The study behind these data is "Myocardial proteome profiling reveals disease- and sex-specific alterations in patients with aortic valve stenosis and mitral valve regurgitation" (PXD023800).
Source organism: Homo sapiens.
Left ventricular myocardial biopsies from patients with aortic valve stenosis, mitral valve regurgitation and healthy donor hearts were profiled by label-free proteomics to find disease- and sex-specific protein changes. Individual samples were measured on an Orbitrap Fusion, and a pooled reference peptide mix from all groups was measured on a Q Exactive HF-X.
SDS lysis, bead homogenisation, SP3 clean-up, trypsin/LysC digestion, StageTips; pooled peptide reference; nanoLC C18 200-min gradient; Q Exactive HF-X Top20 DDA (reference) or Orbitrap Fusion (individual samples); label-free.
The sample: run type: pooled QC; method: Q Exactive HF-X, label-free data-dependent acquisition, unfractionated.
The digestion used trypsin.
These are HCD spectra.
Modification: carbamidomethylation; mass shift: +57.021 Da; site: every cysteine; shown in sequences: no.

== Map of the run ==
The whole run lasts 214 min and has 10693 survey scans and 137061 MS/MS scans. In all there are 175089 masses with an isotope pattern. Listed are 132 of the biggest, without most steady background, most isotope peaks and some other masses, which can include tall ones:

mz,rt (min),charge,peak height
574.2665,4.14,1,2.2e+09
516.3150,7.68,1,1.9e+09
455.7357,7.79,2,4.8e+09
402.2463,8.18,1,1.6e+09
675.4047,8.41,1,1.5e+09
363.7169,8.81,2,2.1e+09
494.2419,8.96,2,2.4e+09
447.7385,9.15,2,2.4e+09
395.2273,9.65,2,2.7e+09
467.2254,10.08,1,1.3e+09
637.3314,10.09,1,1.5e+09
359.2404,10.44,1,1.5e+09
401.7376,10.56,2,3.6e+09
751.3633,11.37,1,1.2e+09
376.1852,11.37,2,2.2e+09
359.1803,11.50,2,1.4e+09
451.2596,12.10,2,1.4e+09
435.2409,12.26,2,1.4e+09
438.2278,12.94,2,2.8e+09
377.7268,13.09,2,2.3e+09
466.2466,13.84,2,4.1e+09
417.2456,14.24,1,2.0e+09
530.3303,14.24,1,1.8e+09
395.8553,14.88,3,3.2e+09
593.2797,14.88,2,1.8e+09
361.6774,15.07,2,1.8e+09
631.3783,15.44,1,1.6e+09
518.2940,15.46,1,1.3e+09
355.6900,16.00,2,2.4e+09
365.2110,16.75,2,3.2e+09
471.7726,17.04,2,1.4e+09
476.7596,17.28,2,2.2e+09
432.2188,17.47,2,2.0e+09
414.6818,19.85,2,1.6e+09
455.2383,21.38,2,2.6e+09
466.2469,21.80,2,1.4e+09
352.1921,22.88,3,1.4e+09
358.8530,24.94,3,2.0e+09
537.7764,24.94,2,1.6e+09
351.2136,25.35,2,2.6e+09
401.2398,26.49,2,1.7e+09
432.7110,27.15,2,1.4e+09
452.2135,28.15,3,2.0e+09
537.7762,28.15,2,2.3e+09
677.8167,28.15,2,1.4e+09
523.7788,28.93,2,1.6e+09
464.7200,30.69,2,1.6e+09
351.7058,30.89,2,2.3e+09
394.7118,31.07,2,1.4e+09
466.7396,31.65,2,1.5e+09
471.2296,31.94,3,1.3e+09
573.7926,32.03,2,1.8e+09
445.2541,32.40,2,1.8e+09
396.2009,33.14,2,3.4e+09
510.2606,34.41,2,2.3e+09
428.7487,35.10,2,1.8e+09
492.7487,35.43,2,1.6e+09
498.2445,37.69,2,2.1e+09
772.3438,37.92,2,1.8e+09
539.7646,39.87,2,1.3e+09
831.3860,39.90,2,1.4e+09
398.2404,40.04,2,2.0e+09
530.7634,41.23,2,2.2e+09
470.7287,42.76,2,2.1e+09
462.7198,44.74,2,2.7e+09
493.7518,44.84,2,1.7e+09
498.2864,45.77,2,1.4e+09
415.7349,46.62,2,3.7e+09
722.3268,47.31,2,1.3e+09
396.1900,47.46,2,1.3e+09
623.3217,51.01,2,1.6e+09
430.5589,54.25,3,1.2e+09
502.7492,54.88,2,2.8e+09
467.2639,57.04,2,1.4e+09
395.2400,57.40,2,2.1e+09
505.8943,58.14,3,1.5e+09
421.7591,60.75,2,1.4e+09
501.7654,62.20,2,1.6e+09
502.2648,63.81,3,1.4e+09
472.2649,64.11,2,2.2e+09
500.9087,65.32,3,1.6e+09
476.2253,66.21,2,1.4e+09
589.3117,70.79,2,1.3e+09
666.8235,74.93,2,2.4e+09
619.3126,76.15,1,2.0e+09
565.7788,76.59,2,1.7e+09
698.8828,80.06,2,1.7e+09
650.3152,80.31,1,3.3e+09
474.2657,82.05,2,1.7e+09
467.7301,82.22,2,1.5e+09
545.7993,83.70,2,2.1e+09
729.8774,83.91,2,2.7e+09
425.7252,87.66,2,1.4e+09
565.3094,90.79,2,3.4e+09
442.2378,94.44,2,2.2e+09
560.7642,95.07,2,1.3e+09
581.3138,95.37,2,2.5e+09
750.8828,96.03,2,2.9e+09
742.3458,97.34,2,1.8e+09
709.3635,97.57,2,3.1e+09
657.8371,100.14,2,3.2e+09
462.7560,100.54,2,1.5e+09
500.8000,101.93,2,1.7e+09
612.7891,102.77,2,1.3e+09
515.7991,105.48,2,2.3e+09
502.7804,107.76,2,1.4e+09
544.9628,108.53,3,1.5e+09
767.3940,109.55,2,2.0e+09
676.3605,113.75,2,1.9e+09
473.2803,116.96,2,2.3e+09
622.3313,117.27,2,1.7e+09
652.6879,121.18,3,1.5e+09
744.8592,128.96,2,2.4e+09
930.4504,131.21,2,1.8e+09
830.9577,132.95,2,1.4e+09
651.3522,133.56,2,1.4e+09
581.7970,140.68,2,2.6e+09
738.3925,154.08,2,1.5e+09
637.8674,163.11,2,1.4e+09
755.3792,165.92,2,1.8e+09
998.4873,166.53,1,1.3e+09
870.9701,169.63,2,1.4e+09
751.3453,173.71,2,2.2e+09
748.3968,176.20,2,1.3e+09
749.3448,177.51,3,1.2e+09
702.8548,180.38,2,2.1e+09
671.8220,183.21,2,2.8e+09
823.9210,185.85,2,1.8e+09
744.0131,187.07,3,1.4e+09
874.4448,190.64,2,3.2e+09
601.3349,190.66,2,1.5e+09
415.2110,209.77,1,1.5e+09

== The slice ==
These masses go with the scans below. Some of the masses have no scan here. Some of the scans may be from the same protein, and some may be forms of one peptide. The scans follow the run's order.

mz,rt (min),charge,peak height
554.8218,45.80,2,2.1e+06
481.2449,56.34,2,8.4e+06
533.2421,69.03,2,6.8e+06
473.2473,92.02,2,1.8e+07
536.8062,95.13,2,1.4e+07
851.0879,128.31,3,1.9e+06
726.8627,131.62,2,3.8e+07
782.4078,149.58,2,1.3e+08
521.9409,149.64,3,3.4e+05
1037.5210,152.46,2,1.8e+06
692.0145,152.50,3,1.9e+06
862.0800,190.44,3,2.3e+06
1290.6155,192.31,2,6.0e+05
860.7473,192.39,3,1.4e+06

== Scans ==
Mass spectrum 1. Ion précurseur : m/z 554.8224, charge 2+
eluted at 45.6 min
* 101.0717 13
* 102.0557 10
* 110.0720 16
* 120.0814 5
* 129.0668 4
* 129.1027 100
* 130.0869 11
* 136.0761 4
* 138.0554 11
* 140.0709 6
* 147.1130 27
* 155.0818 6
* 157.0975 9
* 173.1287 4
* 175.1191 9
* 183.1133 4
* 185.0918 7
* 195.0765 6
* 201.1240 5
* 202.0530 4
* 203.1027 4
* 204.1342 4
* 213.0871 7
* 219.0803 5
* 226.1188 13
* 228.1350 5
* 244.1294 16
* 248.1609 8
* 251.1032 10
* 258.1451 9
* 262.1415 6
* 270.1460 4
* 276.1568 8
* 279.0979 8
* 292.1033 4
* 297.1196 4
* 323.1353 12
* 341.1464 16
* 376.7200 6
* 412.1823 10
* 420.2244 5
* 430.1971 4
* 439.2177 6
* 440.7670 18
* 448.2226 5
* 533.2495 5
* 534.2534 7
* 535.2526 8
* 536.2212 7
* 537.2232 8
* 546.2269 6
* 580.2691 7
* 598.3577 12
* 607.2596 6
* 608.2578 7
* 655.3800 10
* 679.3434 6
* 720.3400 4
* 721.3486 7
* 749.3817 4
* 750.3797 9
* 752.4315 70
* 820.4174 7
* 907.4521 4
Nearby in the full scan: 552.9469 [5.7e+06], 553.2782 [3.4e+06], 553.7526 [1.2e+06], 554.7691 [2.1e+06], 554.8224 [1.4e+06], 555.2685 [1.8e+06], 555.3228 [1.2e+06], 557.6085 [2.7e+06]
Candidate sequences:
1. LDKPGPPASVK | 0.99
Source protein: Titin (TTN, Q8WZ42)
Assigned peaks: y(1)-H2O = 129.1027; y(1)-NH3 = 130.0869; y(1) = 147.1130; a(2) = 201.1240; int(ASV) = 258.1451; y(8)++ = 376.7200; int(PGPPA) = 420.2244; y(9)++ = 440.7670; y(6) = 598.3577; y(7) = 655.3800; y(8) = 752.4315

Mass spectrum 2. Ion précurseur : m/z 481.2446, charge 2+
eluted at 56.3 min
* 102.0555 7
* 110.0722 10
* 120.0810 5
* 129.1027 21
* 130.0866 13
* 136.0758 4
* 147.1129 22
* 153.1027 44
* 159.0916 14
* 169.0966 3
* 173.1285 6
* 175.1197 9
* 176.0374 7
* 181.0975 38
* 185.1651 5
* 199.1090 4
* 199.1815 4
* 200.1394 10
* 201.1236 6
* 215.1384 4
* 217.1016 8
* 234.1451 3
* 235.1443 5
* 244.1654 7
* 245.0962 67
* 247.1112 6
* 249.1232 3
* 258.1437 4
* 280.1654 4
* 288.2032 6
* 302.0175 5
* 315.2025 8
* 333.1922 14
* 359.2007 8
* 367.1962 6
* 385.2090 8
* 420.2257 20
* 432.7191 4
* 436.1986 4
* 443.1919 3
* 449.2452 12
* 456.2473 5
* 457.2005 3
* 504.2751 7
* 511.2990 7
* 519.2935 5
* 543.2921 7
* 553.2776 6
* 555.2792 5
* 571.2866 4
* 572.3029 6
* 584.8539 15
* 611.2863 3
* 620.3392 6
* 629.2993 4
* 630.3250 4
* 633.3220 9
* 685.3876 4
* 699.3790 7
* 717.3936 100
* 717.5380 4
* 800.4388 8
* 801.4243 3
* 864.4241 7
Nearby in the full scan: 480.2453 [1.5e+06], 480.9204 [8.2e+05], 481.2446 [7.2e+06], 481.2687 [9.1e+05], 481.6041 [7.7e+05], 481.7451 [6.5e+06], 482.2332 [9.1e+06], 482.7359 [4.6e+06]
Candidate sequences:
1. PM[Oxidation]PTVSWK | 0.98
Source protein: Titin (TTN, Q8WZ42)
Assigned peaks: y(1)-H2O = 129.1027; y(1)-NH3 = 130.0866; y(1) = 147.1129; W immonium = 159.0916; int(TV-CO) = 173.1285; b(2)-CH4SO = 181.0975; int(PT) = 199.1090; int(TV) = 201.1236; a(2) = 217.1016; b(2) = 245.0962; y(2) = 333.1922; y(6)++ = 359.2007; int(PTVS) = 385.2090; y(3) = 420.2257; y(7)++ = 432.7191; b(4) = 443.1919; p-CH4SO++ = 449.2452; y(4) = 519.2935; int(PTVSW) = 571.2866; b(6)-H2O = 611.2863; y(5) = 620.3392; b(6) = 629.2993; y(6)-H2O = 699.3790; y(6) = 717.3936; y(7) = 864.4241

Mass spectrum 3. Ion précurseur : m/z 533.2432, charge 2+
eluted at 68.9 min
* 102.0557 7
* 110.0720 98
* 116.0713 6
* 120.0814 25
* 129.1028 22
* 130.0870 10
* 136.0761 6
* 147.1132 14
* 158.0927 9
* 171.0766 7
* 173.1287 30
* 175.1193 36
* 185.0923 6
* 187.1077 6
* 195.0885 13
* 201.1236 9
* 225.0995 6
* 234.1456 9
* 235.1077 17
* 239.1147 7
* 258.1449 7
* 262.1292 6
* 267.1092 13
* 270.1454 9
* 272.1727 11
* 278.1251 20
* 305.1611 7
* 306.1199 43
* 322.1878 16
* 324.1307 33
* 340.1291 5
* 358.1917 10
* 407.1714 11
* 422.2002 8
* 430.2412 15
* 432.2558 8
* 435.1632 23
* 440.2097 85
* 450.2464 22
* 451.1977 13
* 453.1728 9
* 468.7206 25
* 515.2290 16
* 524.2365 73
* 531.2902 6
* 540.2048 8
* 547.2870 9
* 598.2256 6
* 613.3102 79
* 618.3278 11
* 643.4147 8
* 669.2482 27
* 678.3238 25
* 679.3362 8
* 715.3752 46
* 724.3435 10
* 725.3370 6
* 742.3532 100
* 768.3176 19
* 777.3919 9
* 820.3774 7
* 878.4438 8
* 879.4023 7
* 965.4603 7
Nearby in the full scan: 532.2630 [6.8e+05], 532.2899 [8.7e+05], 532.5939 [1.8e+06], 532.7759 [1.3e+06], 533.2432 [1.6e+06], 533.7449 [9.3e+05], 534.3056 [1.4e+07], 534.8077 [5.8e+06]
Candidate sequences:
1. EGHEYQFR | 0.99
Source protein: Titin (TTN, Q8WZ42)
Assigned peaks: a(1) = 102.0557; H immonium = 110.0720; F immonium = 120.0814; Y immonium = 136.0761; y(1)-NH3 = 158.0927; y(1) = 175.1193; int(GH) = 195.0885; int(HE-CO) = 239.1147; int(HE) = 267.1092; y(2)-NH3 = 305.1611; b(3)-H2O = 306.1199; y(2) = 322.1878; b(3) = 324.1307; b(4)-H2O = 435.1632; y(6)++ = 440.2097; y(3) = 450.2464; b(4) = 453.1728; y(7)++ = 468.7206; p-H2O++ = 524.2365; b(5)-H2O = 598.2256; y(4) = 613.3102; y(5)-H2O = 724.3435; y(5) = 742.3532

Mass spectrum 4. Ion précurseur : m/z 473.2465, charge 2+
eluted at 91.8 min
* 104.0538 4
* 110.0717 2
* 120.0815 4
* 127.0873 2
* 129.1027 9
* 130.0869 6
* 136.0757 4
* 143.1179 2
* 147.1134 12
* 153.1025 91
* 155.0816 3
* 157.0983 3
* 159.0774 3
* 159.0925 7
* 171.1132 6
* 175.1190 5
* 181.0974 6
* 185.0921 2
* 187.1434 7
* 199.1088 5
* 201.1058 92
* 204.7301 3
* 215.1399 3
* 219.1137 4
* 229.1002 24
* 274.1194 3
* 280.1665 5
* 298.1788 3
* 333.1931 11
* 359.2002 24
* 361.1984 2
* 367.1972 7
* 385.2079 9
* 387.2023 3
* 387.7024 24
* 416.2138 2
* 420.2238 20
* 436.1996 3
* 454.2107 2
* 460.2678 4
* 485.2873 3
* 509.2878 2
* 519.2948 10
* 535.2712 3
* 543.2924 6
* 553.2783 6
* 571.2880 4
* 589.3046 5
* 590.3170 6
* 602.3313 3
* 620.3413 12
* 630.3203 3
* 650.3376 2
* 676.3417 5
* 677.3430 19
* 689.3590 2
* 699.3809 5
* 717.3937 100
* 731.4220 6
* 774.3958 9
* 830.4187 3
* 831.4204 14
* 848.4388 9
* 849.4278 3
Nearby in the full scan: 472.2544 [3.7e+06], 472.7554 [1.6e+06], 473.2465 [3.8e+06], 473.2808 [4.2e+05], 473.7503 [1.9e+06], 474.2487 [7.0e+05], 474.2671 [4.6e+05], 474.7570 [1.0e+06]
Against scan 2, the neutral mass is about 16.00 Da lighter. Shared peaks include scan 2's y(1), y(2), y(3), y(4), y(5), y(6) and y(6)++. Moved by the same mass: that scan's b(2) to 229.1002, y(7) to 848.4388.
Candidate sequences:
1. PMPTVSWK | 0.99
Source protein: Titin (TTN, Q8WZ42)
Assigned peaks: M immonium = 104.0538; y(1)-H2O = 129.1027; y(1)-NH3 = 130.0869; y(1) = 147.1134; W immonium = 159.0925; int(PT-CO) = 171.1132; int(PT-H2O) = 181.0974; int(PT) = 199.1088; a(2) = 201.1058; b(2) = 229.1002; int(SW) = 274.1194; int(PTV-H2O) = 280.1665; int(PTV) = 298.1788; y(2) = 333.1931; y(6)++ = 359.2002; int(PTVS) = 385.2079; y(7)-NH3++ = 416.2138; y(3) = 420.2238; y(4) = 519.2948; int(PTVSW) = 571.2880; y(5)-H2O = 602.3313; y(5) = 620.3413; y(6)-H2O = 699.3809; y(6) = 717.3937; y(7)-H2O = 830.4187; y(7)-NH3 = 831.4204; y(7) = 848.4388

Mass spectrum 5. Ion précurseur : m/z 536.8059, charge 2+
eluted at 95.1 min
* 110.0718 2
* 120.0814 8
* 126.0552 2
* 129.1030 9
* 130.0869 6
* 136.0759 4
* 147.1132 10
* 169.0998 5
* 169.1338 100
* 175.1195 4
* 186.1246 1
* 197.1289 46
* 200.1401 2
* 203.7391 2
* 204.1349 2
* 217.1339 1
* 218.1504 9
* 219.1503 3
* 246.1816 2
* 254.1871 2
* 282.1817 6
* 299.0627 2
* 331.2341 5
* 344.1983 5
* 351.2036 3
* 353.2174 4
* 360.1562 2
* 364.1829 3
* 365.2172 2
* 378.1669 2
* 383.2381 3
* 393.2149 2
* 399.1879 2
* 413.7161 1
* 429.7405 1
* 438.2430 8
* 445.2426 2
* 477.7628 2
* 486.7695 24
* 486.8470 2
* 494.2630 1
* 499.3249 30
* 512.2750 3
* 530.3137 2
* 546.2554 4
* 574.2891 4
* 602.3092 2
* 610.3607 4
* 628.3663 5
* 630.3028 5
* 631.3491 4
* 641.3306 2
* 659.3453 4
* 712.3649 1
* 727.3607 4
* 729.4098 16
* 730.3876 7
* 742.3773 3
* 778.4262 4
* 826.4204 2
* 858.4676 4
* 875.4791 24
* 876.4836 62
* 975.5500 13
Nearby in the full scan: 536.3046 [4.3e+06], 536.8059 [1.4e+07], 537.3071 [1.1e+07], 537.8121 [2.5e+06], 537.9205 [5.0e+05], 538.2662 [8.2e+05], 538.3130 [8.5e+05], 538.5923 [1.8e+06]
Candidate sequences:
1. PVFTEPAIAK | 0.99
Source protein: Titin (TTN, Q8WZ42)
Assigned peaks: F immonium = 120.0814; y(1)-H2O = 129.1030; y(1)-NH3 = 130.0869; y(1) = 147.1132; a(2) = 169.1338; b(2) = 197.1289; y(2)-H2O = 200.1401; y(2) = 218.1504; int(PAI) = 282.1817; y(3) = 331.2341; b(3) = 344.1983; int(PAIA) = 353.2174; int(FTE-H2O) = 360.1562; int(FTE) = 378.1669; int(TEPA) = 399.1879; y(8)-H2O++ = 429.7405; b(4) = 445.2426; y(5) = 499.3249; b(5) = 574.2891; y(6)-H2O = 610.3607; y(6) = 628.3663; y(7) = 729.4098; b(7) = 742.3773; y(8)-H2O = 858.4676; y(8) = 876.4836; y(9) = 975.5500

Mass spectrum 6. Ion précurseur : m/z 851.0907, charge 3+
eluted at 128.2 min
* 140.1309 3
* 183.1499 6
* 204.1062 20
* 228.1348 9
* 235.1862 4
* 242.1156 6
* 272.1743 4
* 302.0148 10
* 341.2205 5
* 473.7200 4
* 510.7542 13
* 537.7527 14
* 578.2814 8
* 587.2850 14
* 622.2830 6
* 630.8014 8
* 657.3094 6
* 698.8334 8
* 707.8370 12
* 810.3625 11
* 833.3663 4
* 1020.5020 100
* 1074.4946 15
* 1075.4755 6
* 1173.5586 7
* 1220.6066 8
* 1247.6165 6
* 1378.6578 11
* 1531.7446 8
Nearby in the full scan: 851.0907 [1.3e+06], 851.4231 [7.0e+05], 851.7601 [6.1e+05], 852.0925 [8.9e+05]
Candidate sequences:
1. ETSRPNW[Trp->Kynurenin]AQVSATVPITSCSVEK | 0.35
Source protein: Titin (TTN, Q8WZ42), if the peptide is right
Assigned peaks: int(QV) = 228.1348; b(8)++ = 473.7200; y(9)++ = 510.7542; b(9)++ = 537.7527; b(10)-H2O++ = 578.2814; b(10)++ = 587.2850; y(5) = 622.2830; b(11)++ = 630.8014; b(12)-H2O++ = 657.3094; b(13)-H2O++ = 707.8370; y(7) = 810.3625; y(9) = 1020.5020; b(9) = 1074.4946; b(10) = 1173.5586; y(11) = 1220.6066; b(14) = 1531.7446

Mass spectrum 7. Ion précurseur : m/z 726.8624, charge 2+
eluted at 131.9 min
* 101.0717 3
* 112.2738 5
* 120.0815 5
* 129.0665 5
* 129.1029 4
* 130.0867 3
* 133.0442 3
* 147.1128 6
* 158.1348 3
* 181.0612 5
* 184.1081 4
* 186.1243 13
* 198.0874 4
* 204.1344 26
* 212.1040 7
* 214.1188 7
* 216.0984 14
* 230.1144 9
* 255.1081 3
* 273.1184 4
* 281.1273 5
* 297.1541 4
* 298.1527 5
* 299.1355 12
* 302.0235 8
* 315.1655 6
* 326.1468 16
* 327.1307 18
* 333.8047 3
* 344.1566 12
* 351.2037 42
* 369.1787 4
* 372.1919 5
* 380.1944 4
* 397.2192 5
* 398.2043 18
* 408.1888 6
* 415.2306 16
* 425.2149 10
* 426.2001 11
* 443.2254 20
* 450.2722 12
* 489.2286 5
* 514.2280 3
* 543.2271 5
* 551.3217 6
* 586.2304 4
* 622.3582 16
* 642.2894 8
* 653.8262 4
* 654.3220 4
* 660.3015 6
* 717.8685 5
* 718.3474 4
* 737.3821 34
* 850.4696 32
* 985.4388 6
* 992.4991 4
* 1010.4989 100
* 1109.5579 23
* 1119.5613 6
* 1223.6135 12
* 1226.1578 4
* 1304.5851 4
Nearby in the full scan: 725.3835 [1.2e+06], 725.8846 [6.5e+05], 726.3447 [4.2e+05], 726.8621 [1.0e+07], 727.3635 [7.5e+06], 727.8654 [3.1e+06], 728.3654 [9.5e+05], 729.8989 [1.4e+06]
Candidate sequences:
1. AGTNVCLDATVFGK | 0.99
Source protein: Titin (TTN, Q8WZ42)
Assigned peaks: a(2) = 101.0717; F immonium = 120.0815; b(2) = 129.0665; y(1)-H2O = 129.1029; y(1)-NH3 = 130.0867; C(cam) immonium = 133.0442; y(1) = 147.1128; y(2)-H2O = 186.1243; int(TN-H2O) = 198.0874; y(2) = 204.1344; b(3)-H2O = 212.1040; int(NV) = 214.1188; int(TN) = 216.0984; b(3) = 230.1144; int(GTN-H2O) = 255.1081; int(GTN) = 273.1184; int(TNV-H2O) = 297.1541; int(TNV) = 315.1655; b(4)-H2O = 326.1468; b(4)-NH3 = 327.1307; b(4) = 344.1566; y(3) = 351.2037; int(GTNV) = 372.1919; a(5) = 415.2306; b(5)-H2O = 425.2149; b(5)-NH3 = 426.2001; b(5) = 443.2254; y(4) = 450.2722; y(5) = 551.3217; b(6)-NH3 = 586.2304; y(6) = 622.3582; y(12)-H2O++ = 653.8262; y(12)-NH3++ = 654.3220; p-NH3++ = 718.3474; y(7) = 737.3821; y(8) = 850.4696; b(10)-H2O = 985.4388; y(9)-H2O = 992.4991; y(9) = 1010.4989; y(10) = 1109.5579; y(11) = 1223.6135

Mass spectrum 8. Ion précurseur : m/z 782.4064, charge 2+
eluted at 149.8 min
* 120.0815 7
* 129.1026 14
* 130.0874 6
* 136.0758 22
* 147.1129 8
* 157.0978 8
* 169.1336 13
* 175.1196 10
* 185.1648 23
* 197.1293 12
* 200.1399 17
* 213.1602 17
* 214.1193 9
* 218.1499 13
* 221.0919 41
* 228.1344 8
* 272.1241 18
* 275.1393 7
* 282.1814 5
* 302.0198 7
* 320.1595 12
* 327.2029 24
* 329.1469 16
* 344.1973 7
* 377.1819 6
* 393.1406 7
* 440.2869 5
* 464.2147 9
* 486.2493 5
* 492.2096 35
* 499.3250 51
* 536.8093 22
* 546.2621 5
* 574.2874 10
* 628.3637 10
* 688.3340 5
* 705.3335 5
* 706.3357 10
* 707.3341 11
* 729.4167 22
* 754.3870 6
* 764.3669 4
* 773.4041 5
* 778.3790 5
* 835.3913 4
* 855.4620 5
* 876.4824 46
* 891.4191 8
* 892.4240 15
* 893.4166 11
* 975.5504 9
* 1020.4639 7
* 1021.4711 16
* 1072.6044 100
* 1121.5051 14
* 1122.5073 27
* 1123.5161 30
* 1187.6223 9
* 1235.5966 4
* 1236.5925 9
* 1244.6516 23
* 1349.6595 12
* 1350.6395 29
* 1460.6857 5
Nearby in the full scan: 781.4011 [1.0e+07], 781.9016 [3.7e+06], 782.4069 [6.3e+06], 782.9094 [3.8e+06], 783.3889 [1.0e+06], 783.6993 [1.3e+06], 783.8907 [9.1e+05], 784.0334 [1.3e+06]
Relative to scan 5, this peptide measures about 491.20 Da heavier. The peaks in common include scan 5's y(1), y(2), y(5), y(6), y(7), y(8) and y(9). Shifted by that mass: that scan's b(2) to 688.3340 (b(7) here), b(3) to 835.3913 (b(8) here).
Candidate sequences:
1. YGVGDPVFTEPAIAK | 0.99
Source protein: Titin (TTN, Q8WZ42)
Assigned peaks: F immonium = 120.0815; y(1)-H2O = 129.1026; y(1)-NH3 = 130.0874; Y immonium = 136.0758; y(1) = 147.1129; int(GV) = 157.0978; int(PV-CO) = 169.1336; int(PV) = 197.1293; y(2)-H2O = 200.1399; int(GVG) = 214.1193; y(2) = 218.1499; b(2) = 221.0919; int(VGD) = 272.1241; int(PAI) = 282.1814; b(3) = 320.1595; int(GVGD) = 329.1469; int(PVF) = 344.1973; b(4) = 377.1819; a(5) = 464.2147; b(5) = 492.2096; y(5) = 499.3250; y(10)++ = 536.8093; int(PVFTE) = 574.2874; y(6) = 628.3637; b(7) = 688.3340; y(7) = 729.4167; p-H2O++ = 773.4041; b(8) = 835.3913; y(8) = 876.4824; y(9) = 975.5504; y(10) = 1072.6044; y(11) = 1187.6223; y(12) = 1244.6516

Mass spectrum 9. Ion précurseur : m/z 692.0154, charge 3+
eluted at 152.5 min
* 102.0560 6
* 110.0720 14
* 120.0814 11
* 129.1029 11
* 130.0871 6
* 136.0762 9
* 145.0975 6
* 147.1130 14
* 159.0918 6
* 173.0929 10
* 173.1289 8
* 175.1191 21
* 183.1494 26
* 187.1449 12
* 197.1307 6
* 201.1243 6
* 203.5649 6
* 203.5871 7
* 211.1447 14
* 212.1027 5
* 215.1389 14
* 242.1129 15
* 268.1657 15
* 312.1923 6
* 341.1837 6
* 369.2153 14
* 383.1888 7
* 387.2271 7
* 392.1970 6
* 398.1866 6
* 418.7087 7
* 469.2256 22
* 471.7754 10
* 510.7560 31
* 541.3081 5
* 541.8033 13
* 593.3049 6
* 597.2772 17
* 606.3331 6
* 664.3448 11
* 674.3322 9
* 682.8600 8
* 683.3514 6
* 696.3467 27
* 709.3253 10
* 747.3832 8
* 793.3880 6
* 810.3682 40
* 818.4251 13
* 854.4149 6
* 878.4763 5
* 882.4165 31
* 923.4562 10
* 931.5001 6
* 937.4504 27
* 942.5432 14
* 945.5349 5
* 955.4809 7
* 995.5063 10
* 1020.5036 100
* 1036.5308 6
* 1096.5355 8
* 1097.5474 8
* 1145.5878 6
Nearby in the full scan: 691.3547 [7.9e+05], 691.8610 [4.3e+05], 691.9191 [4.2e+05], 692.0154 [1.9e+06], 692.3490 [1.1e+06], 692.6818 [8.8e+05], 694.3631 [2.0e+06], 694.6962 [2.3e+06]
Candidate sequences:
1. PNWAQVSATVPITSCSVEK | 0.99
Source protein: Titin (TTN, Q8WZ42)
Assigned peaks: E immonium = 102.0560; y(1)-H2O = 129.1029; y(1)-NH3 = 130.0871; int(AT-CO) = 145.0975; y(1) = 147.1130; W immonium = 159.0918; int(AT) = 173.0929; int(TV-CO) = 173.1289; int(PI-CO) = 183.1494; int(IT-CO) = 187.1449; int(VP) = 197.1307; int(TV) = 201.1243; int(PI) = 211.1447; b(2) = 212.1027; int(IT) = 215.1389; int(PIT) = 312.1923; int(ATVP) = 369.2153; b(3) = 398.1866; b(4) = 469.2256; y(9)++ = 510.7560; b(5) = 597.2772; b(6) = 696.3467; y(6) = 709.3253; y(7) = 810.3682; b(8) = 854.4149; y(8) = 923.4562; b(9)-H2O = 937.4504; b(9) = 955.4809; y(9) = 1020.5036; b(10)-H2O = 1036.5308

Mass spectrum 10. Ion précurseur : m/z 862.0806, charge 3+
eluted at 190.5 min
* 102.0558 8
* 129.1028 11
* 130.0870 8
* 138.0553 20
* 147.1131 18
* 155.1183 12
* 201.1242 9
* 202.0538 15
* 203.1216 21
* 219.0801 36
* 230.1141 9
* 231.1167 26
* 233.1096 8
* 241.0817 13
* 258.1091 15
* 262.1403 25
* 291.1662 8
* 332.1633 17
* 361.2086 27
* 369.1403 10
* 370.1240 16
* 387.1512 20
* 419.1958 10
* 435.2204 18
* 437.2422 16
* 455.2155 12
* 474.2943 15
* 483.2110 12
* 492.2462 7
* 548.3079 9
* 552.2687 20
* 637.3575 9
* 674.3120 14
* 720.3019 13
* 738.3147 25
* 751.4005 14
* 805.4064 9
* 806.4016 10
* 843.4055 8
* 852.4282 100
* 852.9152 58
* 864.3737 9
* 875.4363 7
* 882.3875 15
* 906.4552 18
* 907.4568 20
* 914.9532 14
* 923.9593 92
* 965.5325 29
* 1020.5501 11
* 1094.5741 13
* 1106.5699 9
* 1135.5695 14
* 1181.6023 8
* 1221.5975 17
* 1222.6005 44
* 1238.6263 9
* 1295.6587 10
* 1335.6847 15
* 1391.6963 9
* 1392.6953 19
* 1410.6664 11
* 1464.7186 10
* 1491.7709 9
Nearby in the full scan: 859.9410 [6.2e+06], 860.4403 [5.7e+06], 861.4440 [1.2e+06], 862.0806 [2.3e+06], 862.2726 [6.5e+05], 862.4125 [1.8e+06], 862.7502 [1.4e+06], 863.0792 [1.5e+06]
Candidate sequences:
1. AM[Oxidation]LSW[Trp->Kynurenin]EPPLEDGGSEITNYIVDK | 0.90
Source protein: Titin (TTN, Q8WZ42)
Assigned peaks: E immonium = 102.0558; y(1)-H2O = 129.1028; y(1)-NH3 = 130.0870; y(1) = 147.1131; b(2) = 219.0801; y(2) = 262.1403; b(3) = 332.1633; y(3) = 361.2086; b(4) = 419.1958; int(EPPL) = 437.2422; int(PLED) = 455.2155; y(4) = 474.2943; int(ITNY) = 492.2462; int(PPLED) = 552.2687; y(5) = 637.3575; b(6)-CH4SO = 674.3120; b(6)-H2O = 720.3019; b(6) = 738.3147; y(6) = 751.4005; y(16)++ = 875.4363; y(17)-H2O++ = 914.9532; y(17)++ = 923.9593; y(8) = 965.5325; y(9) = 1094.5741; y(10) = 1181.6023; y(11)-NH3 = 1221.5975; y(11) = 1238.6263; y(12) = 1295.6587; y(13) = 1410.6664

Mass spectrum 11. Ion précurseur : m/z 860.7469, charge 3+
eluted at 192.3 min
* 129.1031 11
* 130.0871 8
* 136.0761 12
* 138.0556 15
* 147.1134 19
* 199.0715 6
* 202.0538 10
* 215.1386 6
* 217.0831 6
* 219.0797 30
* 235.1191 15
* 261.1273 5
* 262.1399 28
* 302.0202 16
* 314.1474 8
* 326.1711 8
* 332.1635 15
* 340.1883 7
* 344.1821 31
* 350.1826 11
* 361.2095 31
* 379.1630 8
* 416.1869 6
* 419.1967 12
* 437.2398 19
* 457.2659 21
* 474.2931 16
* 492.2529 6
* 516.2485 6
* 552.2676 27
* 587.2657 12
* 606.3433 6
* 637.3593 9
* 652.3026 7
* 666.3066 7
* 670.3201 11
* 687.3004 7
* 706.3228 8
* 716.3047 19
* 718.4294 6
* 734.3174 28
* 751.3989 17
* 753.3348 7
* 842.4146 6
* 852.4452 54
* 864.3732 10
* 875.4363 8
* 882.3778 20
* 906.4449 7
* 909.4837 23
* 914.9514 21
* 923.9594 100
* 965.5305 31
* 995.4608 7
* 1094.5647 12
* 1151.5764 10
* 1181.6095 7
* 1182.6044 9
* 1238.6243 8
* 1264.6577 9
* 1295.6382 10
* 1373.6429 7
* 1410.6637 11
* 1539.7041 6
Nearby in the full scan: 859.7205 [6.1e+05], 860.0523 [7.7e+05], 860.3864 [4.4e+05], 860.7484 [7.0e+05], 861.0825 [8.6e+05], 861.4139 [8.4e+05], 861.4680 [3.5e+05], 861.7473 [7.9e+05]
Against scan 10, the neutral mass is about 4.00 Da lighter. The peaks in common include scan 10's y(8), y(9), y(10), y(11), y(12), y(13), y(16)++ and y(17)++. Moved by the same mass: that scan's b(6) to 734.3174.
Candidate sequences:
1. AM[Oxidation]LSWEPPLEDGGSEITNYIVDK | 0.99
Source protein: Titin (TTN, Q8WZ42)
Assigned peaks: y(1)-H2O = 129.1031; y(1)-NH3 = 130.0871; Y immonium = 136.0761; y(1) = 147.1134; int(SE-H2O) = 199.0715; int(IT) = 215.1386; int(SE) = 217.0831; b(2) = 219.0797; int(M[Oxidation]L) = 261.1273; y(2) = 262.1399; b(3) = 332.1635; int(PLE) = 340.1883; y(3)-NH3 = 344.1821; y(3) = 361.2095; int(TNY) = 379.1630; b(4) = 419.1967; int(EPPL) = 437.2398; y(4)-NH3 = 457.2659; y(4) = 474.2931; int(LSWE) = 516.2485; int(PPLED) = 552.2676; b(5)-H2O = 587.2657; y(5) = 637.3593; b(6)-CH4SO = 670.3201; a(6) = 706.3228; b(6)-H2O = 716.3047; b(6) = 734.3174; y(6) = 751.3989; y(7) = 852.4452; y(16)++ = 875.4363; y(17)-H2O++ = 914.9514; y(17)++ = 923.9594; y(8) = 965.5305; y(9) = 1094.5647; y(10) = 1181.6095; y(10) M+1 = 1182.6044; y(11) = 1238.6243; y(12) = 1295.6382; y(13) = 1410.6637; y(14) = 1539.7041

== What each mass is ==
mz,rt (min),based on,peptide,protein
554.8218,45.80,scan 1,LDKPGPPASVK,TTN
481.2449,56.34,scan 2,PM[Oxidation]PTVSWK,TTN
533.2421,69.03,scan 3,EGHEYQFR,TTN
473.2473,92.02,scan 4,PMPTVSWK,TTN
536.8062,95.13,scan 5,PVFTEPAIAK,TTN
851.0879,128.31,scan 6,ETSRPNW[Trp->Kynurenin]AQVSATVPITSCSVEK (only a guess),"TTN, if the peptide is right"
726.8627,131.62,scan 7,AGTNVCLDATVFGK,TTN
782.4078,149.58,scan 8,YGVGDPVFTEPAIAK,TTN
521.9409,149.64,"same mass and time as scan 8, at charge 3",YGVGDPVFTEPAIAK,TTN
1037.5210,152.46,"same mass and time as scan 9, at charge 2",PNWAQVSATVPITSCSVEK,TTN
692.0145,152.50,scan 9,PNWAQVSATVPITSCSVEK,TTN
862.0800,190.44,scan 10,AM[Oxidation]LSW[Trp->Kynurenin]EPPLEDGGSEITNYIVDK,TTN
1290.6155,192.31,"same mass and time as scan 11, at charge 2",AM[Oxidation]LSWEPPLEDGGSEITNYIVDK,TTN
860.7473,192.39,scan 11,AM[Oxidation]LSWEPPLEDGGSEITNYIVDK,TTN

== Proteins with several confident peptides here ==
- Scans 1, 2, 3, 4, 5, 7, 8, 9, 10 and 11: 8 peptides of Titin (TTN, Q8WZ42). These scans cover residues 20236-20257, 20313-20323, 20332-20354, 20360-20378, 20381-20388 and 20395-20409 of its 34350 residues. Scan 6 may belong here too.